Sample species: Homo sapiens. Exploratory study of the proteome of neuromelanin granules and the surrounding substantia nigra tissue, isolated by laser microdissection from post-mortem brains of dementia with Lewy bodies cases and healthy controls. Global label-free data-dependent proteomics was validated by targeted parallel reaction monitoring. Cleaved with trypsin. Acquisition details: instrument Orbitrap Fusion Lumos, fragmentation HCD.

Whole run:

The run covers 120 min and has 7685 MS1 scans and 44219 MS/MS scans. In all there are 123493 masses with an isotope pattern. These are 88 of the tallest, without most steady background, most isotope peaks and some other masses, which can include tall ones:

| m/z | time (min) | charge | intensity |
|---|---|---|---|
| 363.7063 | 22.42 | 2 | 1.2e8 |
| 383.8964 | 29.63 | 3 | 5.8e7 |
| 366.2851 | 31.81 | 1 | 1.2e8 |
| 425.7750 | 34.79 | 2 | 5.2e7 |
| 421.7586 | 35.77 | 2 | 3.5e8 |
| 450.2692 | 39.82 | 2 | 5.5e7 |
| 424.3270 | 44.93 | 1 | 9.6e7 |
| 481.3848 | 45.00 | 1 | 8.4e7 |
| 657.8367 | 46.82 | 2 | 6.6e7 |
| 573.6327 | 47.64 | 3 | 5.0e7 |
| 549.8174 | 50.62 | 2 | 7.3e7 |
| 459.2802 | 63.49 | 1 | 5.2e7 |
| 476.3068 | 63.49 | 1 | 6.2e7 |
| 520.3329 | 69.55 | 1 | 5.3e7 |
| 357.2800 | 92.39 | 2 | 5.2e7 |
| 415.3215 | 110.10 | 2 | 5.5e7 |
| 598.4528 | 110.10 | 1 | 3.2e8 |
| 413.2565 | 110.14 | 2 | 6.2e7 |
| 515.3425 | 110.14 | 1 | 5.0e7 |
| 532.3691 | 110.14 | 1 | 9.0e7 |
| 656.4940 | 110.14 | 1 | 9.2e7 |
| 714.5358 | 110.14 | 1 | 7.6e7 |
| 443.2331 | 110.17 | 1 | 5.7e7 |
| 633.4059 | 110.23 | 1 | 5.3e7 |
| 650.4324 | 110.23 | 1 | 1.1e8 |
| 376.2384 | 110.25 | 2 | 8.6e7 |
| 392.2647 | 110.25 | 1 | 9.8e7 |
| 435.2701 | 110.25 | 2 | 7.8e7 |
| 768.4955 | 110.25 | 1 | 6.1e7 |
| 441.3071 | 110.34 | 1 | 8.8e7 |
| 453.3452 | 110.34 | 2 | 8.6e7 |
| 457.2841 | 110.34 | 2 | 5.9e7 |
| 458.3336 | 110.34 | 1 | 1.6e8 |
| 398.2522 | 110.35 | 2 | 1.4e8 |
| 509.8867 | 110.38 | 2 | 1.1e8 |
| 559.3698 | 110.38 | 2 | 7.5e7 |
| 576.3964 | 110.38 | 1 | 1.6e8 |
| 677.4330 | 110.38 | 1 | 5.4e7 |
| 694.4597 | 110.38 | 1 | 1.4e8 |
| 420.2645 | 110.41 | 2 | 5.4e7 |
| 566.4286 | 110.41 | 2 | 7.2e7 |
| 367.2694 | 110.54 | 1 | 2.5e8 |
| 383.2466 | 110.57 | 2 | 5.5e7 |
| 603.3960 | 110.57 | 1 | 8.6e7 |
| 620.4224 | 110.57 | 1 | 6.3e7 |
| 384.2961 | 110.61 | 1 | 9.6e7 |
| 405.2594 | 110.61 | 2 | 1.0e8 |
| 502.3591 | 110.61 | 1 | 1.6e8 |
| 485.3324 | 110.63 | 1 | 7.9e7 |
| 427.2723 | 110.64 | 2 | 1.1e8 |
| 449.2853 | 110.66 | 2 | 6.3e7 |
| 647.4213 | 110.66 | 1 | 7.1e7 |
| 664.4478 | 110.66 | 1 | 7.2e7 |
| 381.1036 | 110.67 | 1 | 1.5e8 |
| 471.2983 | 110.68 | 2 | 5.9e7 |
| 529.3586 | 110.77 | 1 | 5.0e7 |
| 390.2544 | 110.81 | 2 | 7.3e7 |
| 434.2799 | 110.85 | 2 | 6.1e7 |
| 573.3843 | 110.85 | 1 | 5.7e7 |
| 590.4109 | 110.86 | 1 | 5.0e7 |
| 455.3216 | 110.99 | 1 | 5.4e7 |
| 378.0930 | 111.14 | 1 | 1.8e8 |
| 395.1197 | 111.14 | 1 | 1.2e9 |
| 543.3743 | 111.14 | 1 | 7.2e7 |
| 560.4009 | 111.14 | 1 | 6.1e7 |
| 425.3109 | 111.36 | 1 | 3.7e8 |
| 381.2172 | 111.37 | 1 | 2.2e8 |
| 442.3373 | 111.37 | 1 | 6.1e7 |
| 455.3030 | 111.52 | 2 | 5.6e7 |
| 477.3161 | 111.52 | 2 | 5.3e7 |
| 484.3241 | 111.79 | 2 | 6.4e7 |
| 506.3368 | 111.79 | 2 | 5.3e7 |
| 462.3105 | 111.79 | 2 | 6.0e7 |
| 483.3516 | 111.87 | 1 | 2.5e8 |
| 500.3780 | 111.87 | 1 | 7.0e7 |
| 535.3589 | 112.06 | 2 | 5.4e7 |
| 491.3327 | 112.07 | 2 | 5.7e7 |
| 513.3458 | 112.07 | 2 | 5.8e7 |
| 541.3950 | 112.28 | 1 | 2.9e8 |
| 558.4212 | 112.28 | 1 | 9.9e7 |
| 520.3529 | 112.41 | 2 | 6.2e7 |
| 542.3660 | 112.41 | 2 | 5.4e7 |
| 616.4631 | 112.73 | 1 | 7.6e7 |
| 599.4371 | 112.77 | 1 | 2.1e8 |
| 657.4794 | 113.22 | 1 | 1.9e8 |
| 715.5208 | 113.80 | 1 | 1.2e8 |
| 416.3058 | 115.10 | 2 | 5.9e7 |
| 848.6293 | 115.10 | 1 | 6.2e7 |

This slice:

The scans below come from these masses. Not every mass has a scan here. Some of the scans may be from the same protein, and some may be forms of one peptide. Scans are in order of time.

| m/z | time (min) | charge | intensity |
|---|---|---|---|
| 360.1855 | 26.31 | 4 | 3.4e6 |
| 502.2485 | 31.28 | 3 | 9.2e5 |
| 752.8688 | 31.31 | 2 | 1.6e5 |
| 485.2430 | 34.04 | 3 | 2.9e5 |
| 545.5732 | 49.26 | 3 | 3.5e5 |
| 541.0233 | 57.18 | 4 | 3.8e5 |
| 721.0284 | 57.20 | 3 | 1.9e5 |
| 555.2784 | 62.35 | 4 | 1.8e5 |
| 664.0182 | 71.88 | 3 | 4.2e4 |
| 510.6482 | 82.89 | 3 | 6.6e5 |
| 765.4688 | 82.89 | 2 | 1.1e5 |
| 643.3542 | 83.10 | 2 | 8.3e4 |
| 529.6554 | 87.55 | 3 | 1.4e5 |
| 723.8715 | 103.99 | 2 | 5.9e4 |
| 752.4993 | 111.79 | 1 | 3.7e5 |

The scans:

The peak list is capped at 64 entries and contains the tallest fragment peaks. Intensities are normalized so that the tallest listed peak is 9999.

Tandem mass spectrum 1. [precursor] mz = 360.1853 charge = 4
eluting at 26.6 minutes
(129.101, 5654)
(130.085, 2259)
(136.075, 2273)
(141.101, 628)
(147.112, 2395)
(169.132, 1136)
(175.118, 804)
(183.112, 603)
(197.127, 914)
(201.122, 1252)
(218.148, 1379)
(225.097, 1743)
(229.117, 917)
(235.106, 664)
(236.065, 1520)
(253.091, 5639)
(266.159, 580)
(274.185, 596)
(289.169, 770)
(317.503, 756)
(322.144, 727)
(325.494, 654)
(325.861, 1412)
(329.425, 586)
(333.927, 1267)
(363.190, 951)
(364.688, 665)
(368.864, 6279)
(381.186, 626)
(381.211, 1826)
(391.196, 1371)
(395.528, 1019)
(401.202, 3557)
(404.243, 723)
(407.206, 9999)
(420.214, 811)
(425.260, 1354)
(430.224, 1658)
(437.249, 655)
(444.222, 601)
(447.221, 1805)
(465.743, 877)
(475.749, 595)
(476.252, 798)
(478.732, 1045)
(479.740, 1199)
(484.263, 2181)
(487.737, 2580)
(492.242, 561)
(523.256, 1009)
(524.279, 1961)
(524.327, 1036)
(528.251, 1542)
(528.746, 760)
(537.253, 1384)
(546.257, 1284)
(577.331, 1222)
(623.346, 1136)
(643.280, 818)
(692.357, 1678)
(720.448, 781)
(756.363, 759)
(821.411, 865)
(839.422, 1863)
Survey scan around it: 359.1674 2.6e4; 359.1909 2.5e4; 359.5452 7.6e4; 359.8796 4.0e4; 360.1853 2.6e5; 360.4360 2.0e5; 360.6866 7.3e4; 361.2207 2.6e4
Labelled peaks: 129.101: y1-H2O, 130.085: y1-NH3, 136.075: immonium Y, 147.112: y1, 201.122: y2-NH3, 218.148: y2, 381.186: internal DHK, 381.211: y3, 391.196: internal KFD, 444.222: y7 2+, 528.251: internal DHKF
Likeliest peptide: (cam)-LDHKFDLMYAK
Confidence: unlikely
Not ruled out: LDHKFDLM(cam)YAK (unlikely); LDH(cam)KFDLMYAK (unlikely)
Positional isomers that this scan does not fully resolve.
Protein: Tubulin alpha-1A chain (TUBA1A, Q71U36) (or a close relative), if the peptide is right

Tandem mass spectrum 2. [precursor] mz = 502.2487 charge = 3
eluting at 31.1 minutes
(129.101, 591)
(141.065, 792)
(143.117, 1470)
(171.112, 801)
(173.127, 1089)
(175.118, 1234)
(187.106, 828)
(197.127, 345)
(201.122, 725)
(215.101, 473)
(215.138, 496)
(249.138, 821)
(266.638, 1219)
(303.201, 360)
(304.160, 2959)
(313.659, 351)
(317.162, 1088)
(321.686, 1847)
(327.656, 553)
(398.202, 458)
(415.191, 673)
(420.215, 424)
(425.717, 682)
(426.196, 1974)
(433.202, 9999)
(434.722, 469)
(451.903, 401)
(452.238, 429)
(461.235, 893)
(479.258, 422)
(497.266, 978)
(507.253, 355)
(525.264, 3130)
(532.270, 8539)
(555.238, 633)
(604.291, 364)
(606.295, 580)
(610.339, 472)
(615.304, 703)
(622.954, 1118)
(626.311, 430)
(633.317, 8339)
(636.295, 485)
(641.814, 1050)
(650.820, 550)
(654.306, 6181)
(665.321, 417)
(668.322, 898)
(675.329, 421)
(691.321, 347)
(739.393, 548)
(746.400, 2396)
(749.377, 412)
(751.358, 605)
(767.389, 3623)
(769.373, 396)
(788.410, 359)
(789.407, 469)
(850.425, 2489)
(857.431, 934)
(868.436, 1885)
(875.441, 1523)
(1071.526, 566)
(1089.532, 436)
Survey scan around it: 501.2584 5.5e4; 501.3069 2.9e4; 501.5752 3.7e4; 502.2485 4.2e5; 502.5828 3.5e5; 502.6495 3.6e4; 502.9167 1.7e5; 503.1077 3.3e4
Labelled peaks: 175.118: y1, 215.138: a2, 615.304: b6, 857.431: b8
Likeliest peptide: LEAAETLEEC(cam)ALR
Confidence: probable
Protein: Kinesin light chain 4 (KLC4, Q9NSK0)

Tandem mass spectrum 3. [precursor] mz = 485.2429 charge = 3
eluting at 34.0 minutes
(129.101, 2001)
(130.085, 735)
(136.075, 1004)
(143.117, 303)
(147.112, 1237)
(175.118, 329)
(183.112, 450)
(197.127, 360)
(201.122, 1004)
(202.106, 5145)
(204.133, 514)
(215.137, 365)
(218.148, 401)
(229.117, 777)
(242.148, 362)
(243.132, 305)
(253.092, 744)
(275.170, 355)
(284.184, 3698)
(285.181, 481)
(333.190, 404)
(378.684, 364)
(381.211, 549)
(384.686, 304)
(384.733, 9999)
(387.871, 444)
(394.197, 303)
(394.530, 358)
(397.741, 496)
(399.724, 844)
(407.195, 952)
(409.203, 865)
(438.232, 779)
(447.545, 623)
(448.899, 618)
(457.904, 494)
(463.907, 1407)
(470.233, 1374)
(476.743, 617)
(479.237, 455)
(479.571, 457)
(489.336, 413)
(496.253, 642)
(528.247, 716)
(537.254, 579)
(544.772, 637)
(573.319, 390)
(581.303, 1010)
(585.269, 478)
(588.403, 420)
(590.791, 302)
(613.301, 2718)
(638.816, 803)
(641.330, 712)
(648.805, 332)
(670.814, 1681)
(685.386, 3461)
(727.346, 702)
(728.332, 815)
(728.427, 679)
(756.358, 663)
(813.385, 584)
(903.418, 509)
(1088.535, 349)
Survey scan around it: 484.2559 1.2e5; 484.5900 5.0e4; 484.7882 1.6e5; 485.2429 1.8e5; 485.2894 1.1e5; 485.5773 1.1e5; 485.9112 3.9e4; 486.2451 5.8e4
Labelled peaks: -
Likeliest peptide: no confident match

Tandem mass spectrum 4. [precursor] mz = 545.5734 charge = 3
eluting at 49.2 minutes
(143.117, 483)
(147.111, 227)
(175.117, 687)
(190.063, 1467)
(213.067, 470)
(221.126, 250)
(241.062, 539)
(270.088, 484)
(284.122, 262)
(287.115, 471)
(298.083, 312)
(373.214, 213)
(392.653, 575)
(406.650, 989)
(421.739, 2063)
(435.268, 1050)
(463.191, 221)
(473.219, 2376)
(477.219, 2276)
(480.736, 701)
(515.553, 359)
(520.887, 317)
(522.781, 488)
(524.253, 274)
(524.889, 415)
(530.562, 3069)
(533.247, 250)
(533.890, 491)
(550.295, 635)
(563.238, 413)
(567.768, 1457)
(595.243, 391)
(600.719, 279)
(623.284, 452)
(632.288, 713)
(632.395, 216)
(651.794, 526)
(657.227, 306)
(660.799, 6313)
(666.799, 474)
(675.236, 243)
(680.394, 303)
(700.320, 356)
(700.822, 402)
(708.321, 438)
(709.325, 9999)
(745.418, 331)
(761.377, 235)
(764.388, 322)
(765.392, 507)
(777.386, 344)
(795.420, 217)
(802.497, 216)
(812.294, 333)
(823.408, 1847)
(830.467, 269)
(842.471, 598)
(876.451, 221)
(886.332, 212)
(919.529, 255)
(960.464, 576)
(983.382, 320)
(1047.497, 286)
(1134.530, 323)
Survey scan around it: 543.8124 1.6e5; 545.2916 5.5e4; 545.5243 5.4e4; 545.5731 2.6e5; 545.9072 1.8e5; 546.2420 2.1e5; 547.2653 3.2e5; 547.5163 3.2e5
Labelled peaks: 175.117: y1, 190.063: a1, 284.122: internal PGE, 287.115: a2, 406.650: b7 2+, 435.268: y3, 463.191: b8 2+, 473.219: y12 3+, 480.736: y7 2+, 524.253: y8 2+, 550.295: y4, 567.768: y9 2+, 595.243: internal PGESSH, 600.719: b10 2+, 623.284: y10-H2O 2+, 632.288: y10 2+, 651.794: y11-H2O 2+, 657.227: b6-H2O, 660.799: y11 2+, 675.236: b6, 700.320: y12-H2O 2+, 700.822: y12-H2O 2+ M+1, 709.325: y12 2+, 812.294: b7, 823.408: y6, 960.464: y7, 1047.497: y8, 1134.530: y9
Likeliest peptide: (cam)-C(cam)PGESSHIC(cam)DFIR
Confidence: probable
Protein: Palmitoyl-protein thioesterase 1 (PPT1, P50897)

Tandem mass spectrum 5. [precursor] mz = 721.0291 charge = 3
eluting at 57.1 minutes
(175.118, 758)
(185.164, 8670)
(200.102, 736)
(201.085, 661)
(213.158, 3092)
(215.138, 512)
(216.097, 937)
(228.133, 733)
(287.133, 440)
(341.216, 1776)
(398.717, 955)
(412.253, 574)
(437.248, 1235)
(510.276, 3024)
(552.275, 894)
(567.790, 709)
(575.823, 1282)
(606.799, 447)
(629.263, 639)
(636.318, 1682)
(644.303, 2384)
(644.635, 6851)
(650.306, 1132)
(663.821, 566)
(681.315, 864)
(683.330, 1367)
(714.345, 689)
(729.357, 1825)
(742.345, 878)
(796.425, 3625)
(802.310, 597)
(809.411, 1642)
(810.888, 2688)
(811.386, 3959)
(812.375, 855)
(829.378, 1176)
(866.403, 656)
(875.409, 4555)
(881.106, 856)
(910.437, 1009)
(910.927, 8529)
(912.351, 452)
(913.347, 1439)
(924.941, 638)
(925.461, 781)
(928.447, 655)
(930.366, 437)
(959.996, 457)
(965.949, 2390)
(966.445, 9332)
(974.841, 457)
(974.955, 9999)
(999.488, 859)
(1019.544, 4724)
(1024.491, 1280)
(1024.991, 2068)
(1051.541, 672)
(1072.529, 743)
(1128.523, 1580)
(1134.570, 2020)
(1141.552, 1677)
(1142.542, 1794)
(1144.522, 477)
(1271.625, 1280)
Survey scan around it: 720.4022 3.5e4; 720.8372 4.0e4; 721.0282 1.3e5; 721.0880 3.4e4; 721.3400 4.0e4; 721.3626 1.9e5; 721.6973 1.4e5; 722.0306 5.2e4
Labelled peaks: 175.118: y1, 185.164: a2, 200.102: internal QA, 201.085: internal AE, 213.158: b2, 228.133: internal VQ, 341.216: b3, 412.253: b4, 437.248: y3, 510.276: y8 2+, 552.275: y4, 567.790: y9 2+, 636.318: y10 2+, 650.306: y15 3+, 681.315: y5, 683.330: y16 3+, 729.357: y11 2+, 809.411: y6, 810.888: y12 2+, 811.386: y12 2+ M+1, 866.403: y13-H2O 2+, 875.409: y13 2+, 910.927: y14 2+, 965.949: y15-H2O 2+, 966.445: y15-NH3 2+, 974.955: y15 2+, 1019.544: y8, 1024.491: y16 2+, 1024.991: y16 2+ M+1, 1134.570: y9, 1271.625: y10
Likeliest peptide: LVQAEYWHDPIKEDVYR
Confidence: confident
Protein: Palmitoyl-protein thioesterase 1 (PPT1, P50897)

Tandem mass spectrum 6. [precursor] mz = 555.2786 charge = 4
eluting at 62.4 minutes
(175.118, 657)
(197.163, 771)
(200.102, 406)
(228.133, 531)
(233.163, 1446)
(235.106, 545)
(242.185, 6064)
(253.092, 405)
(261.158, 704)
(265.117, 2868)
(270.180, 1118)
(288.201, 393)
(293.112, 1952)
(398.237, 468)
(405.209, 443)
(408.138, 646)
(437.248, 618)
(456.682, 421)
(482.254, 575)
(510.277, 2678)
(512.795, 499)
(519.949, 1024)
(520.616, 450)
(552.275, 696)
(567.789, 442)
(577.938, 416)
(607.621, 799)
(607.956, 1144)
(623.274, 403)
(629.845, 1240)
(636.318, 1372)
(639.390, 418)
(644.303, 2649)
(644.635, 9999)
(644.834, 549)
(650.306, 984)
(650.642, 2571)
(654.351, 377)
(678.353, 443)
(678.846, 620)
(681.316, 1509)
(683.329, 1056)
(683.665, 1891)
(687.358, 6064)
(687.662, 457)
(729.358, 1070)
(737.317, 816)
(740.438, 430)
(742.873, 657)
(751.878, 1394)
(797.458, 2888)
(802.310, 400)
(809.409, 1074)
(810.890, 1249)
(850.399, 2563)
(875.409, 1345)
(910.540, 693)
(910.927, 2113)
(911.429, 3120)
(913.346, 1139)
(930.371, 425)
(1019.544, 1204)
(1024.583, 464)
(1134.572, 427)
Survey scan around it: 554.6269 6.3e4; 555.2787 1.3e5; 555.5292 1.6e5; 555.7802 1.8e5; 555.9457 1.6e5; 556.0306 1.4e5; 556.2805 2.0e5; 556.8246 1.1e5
Against scan 5, the neutral mass is about 57.02 Da heavier. Shared peaks include scan 5's y9 2+, y10 2+, y11 2+, y12 2+, y13 2+, y14 2+, y15 3+ and y16 3+. Moved by the same mass: that scan's b2 to 270.180, b3 to 398.237.
Labelled peaks: 175.118: y1, 242.185: a2, 270.180: b2, 398.237: b3, 405.209: y6 2+, 437.248: y3, 510.277: y8 2+, 552.275: y4, 567.789: y9 2+, 607.621: y14 3+, 607.956: y14 3+ M+1, 636.318: y10 2+, 650.306: y15 3+, 681.316: y5, 683.329: y16 3+, 683.665: y16 3+ M+1, 729.358: y11 2+, 809.409: y6, 810.890: y12 2+, 875.409: y13 2+, 910.927: y14 2+, 911.429: y14 2+ M+1, 1019.544: y8, 1134.572: y9
Likeliest peptide: (cam)-LVQAEYWHDPIKEDVYR
Confidence: likely
Protein: Palmitoyl-protein thioesterase 1 (PPT1, P50897), if the peptide is right

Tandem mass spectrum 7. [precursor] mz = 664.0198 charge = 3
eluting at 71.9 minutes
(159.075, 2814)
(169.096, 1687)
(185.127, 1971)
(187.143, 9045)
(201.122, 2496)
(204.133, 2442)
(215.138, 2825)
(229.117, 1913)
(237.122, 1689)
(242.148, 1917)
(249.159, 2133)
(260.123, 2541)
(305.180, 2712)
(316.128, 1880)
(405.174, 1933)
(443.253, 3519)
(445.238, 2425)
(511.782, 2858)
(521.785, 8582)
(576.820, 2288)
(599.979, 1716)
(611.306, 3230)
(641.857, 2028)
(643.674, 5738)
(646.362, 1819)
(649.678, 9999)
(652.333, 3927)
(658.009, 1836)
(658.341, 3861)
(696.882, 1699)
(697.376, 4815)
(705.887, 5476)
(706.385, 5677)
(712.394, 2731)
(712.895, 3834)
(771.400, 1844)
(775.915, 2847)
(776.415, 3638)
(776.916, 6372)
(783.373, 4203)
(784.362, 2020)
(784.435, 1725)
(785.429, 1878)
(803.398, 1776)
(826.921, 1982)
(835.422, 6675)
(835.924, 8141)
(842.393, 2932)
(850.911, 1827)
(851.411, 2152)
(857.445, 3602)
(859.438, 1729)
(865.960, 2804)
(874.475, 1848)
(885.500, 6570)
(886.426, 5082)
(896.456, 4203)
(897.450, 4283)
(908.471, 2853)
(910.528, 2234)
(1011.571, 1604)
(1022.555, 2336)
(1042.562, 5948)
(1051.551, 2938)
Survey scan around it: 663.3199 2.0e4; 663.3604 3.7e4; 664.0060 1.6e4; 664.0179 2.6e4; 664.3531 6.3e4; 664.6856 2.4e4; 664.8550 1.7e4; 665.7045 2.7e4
Labelled peaks: 159.075: b2, 201.122: y4-NH3 2+, 204.133: y2, 260.123: b3, 305.180: y3, 405.174: b4-H2O, 443.253: y8 2+, 511.782: y9 2+, 641.857: y11 2+, 658.009: p-H2O 3+, 658.341: p-NH3 3+, 696.882: y12-H2O 2+, 697.376: y12-NH3 2+, 705.887: y12 2+, 706.385: y12 2+ M+1, 775.915: y13-NH3 2+, 776.415: y13-NH3 2+ M+1, 776.916: y13-NH3 2+ M+2, 784.435: y13 2+, 803.398: b7-H2O, 857.445: y14-NH3 2+, 865.960: y14 2+, 885.500: y8, 1022.555: y9
Likeliest peptide: TGTYR(cit)QLFHPEQLITGK
Confidence: confident
Protein: Tubulin alpha-1A chain (TUBA1A, Q71U36) (or a close relative)

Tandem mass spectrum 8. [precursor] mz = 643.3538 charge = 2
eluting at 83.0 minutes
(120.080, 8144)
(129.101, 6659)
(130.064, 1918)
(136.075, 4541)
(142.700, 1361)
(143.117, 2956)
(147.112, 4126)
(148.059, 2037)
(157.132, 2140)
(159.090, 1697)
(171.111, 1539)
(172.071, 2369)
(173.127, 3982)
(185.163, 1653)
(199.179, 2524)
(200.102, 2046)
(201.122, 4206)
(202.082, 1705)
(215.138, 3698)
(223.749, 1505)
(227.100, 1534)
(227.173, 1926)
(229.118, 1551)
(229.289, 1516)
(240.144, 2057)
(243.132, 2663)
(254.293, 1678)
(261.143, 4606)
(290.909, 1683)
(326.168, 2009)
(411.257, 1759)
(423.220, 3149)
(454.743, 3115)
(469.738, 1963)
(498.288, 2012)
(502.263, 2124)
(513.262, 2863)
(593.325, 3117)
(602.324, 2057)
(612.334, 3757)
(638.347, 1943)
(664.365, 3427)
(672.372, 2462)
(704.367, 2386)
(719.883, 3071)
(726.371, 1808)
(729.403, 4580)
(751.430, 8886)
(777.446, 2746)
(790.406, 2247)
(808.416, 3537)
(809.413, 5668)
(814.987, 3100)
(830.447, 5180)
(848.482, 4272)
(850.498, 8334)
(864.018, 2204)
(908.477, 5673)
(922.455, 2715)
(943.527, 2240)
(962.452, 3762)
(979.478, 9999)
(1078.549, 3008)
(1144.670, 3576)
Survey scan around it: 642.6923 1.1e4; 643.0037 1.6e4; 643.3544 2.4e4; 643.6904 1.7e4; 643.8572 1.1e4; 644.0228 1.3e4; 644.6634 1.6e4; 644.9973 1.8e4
Labelled peaks: 148.059: y1, 200.102: b2, 243.132: y2-H2O, 261.143: y2, 513.262: b5, 612.334: b6, 726.371: b8, 809.413: b9-H2O, 908.477: b10-H2O
Likeliest peptide: (cam)-AALEAVGGTVVLE
Confidence: possible
Protein: Large ribosomal subunit protein bL12m (MRPL12, P52815), if the peptide is right

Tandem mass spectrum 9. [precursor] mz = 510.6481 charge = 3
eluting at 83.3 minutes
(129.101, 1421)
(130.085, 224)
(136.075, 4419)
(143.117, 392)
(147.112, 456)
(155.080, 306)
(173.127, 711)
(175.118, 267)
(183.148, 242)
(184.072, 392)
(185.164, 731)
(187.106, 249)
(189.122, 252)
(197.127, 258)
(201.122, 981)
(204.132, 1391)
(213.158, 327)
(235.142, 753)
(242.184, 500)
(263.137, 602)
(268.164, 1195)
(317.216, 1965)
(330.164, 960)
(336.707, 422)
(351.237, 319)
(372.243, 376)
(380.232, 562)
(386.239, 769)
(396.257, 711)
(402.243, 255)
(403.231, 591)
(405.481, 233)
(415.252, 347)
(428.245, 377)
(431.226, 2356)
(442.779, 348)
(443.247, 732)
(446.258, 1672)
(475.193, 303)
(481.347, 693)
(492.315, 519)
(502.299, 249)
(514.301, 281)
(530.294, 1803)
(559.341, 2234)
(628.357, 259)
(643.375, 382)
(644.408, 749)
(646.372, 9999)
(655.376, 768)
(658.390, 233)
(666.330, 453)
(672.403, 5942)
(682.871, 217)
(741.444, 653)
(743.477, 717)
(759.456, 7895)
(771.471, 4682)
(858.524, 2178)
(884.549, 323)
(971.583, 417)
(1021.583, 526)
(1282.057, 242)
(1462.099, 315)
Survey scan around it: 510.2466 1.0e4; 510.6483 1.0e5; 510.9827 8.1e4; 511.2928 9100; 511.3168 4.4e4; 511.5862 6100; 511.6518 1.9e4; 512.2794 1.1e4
Labelled peaks: 129.101: y1-H2O, 130.085: y1-NH3, 136.075: immonium Y, 147.112: y1, 155.080: internal PG, 173.127: internal LS-CO, 185.164: internal VL-CO, 187.106: y2-NH3, 201.122: internal LS, 204.132: y2, 213.158: internal VL, 235.142: internal YV-CO, 242.184: b2, 263.137: internal YV, 268.164: internal IPG, 317.216: y3, 330.164: internal SLE, 336.707: b6 2+, 380.232: y7 2+, 386.239: b7 2+, 396.257: b4, 428.245: y4-H2O, 431.226: internal PGIY, 442.779: b8 2+, 443.247: internal LSLE, 446.258: y4, 492.315: b5-NH3, 530.294: internal PGIYV, 559.341: y5, 628.357: y6-H2O, 643.375: internal PGIYVL, 644.408: a6, 646.372: y6, 655.376: b6-NH3, 672.403: b6, 741.444: y7-H2O, 743.477: a7, 759.456: y7, 771.471: b7, 858.524: y8, 884.549: b8, 971.583: b9, 1021.583: y9
Likeliest peptide: KIPGIYVLSLEIGK
Confidence: confident
Protein: Palmitoyl-protein thioesterase 1 (PPT1, P50897)

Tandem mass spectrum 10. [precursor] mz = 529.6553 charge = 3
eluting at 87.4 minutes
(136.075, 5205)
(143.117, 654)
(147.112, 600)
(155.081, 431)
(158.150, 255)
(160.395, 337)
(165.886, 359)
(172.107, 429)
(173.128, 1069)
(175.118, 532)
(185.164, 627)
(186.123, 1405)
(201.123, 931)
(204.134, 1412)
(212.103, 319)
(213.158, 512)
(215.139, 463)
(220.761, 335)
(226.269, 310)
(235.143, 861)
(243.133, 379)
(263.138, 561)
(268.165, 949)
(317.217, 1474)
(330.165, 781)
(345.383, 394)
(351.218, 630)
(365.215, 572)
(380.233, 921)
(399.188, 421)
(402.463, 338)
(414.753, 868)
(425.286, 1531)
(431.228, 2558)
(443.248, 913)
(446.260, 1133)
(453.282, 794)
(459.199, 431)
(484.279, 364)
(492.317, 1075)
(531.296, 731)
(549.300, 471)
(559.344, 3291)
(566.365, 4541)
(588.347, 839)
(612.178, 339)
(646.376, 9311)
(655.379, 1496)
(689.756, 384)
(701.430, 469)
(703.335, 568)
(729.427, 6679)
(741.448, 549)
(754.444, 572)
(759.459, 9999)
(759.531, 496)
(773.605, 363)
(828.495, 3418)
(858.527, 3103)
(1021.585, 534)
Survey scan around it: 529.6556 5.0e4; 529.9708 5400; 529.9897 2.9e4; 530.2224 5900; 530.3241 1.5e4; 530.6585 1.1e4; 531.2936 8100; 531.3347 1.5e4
Compared with scan 9, this peptide measures about 57.02 Da heavier. Recurring here: that scan's y3, y4, y5, y6, y7, y7 2+, y8 and y9. Moved by the same mass, divided by the ion's charge: that scan's b4 to 453.282, b6 to 729.427, b6 2+ to 365.215, b7 to 828.495, b7 2+ to 414.753.
Labelled peaks: 136.075: immonium Y, 147.112: y1, 155.081: internal PG, 173.128: internal LS-CO, 185.164: internal VL-CO, 186.123: b1, 201.123: internal LS, 204.134: y2, 213.158: internal VL, 215.139: internal LE-CO, 235.143: internal YV-CO, 243.133: internal LE, 263.138: internal YV, 268.165: internal IPG, 317.217: y3, 330.165: internal SLE, 365.215: b6 2+, 380.233: y7 2+, 414.753: b7 2+, 425.286: a4, 431.228: internal PGIY, 443.248: internal LSLE, 446.260: y4, 453.282: b4, 559.344: y5, 566.365: b5, 646.376: y6, 701.430: a6, 729.427: b6, 741.448: y7-H2O, 759.459: y7, 828.495: b7, 858.527: y8, 1021.585: y9
Likeliest peptide: (cam)-KIPGIYVLSLEIGK
Confidence: likely
Not ruled out: K(cam)IPGIYVLSLEIGK (unlikely)
Positional isomers that this scan does not fully resolve.
Protein: Palmitoyl-protein thioesterase 1 (PPT1, P50897)

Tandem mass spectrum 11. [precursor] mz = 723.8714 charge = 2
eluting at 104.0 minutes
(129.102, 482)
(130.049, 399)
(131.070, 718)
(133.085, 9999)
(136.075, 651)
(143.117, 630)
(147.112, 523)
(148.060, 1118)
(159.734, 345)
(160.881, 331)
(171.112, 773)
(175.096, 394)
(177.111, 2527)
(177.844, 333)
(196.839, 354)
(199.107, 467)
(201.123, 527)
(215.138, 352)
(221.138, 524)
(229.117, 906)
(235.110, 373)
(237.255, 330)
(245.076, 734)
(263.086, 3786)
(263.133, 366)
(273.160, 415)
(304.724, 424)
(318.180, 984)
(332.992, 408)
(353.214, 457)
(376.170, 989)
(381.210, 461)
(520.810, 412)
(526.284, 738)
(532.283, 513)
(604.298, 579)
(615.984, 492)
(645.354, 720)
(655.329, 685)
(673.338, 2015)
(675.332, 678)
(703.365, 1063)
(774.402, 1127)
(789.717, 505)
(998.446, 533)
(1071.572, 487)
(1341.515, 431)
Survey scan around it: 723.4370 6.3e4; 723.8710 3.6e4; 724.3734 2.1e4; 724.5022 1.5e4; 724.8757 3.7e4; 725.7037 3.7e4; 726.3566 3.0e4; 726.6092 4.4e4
Labelled peaks: 130.049: y1-H2O, 143.117: a2, 148.060: y1, 171.112: b2, 245.076: y2-H2O, 263.086: y2, 318.180: b3, 376.170: y3, 526.284: internal PTVID, 645.354: b6, 655.329: y6-H2O, 673.338: y6, 774.402: b7, 1071.572: b10
Likeliest peptide: AVFVDLEPTVIDE
Confidence: confident
Protein: Tubulin alpha-1A chain (TUBA1A, Q71U36) (or a close relative)

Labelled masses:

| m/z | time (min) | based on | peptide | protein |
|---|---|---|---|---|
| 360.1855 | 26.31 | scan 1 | (cam)-LDHKFDLMYAK (only a guess) | TUBA1A (or a close relative), if the peptide is right |
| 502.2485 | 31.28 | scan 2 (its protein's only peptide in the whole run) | LEAAETLEEC(cam)ALR | KLC4 (rests on one peptide) |
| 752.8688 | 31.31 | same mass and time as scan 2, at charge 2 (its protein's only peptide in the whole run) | LEAAETLEEC(cam)ALR | KLC4 (rests on one peptide) |
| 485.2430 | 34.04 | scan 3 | unlabelled | - |
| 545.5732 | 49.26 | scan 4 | (cam)-C(cam)PGESSHIC(cam)DFIR | PPT1 |
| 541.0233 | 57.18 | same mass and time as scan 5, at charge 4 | LVQAEYWHDPIKEDVYR | PPT1 |
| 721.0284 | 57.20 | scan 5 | LVQAEYWHDPIKEDVYR | PPT1 |
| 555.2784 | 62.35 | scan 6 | (cam)-LVQAEYWHDPIKEDVYR (uncertain) | PPT1, if the peptide is right |
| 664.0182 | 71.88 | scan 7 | TGTYR(cit)QLFHPEQLITGK | TUBA1A (or a close relative) |
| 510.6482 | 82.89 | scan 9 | KIPGIYVLSLEIGK | PPT1 |
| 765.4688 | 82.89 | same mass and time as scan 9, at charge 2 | KIPGIYVLSLEIGK | PPT1 |
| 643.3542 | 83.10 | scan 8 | (cam)-AALEAVGGTVVLE (uncertain) | MRPL12, if the peptide is right |
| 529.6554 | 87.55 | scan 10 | (cam)-KIPGIYVLSLEIGK (site uncertain) | PPT1 |
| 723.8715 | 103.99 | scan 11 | AVFVDLEPTVIDE | TUBA1A (or a close relative) |
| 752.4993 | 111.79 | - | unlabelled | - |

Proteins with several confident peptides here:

- Scans 4, 5, 9 and 10: 3 peptides of Palmitoyl-protein thioesterase 1 (PPT1, P50897). These scans cover residues 61-74, 152-164 and 180-196 of its 306 residues. Scan 6 may belong here too.
- Scans 7 and 11: 2 peptides of Tubulin alpha-1A chain (TUBA1A, Q71U36). These scans cover residues 65-77 and 80-96 of its 451 residues. Each could also come from a close relative. Scan 1 may belong here too.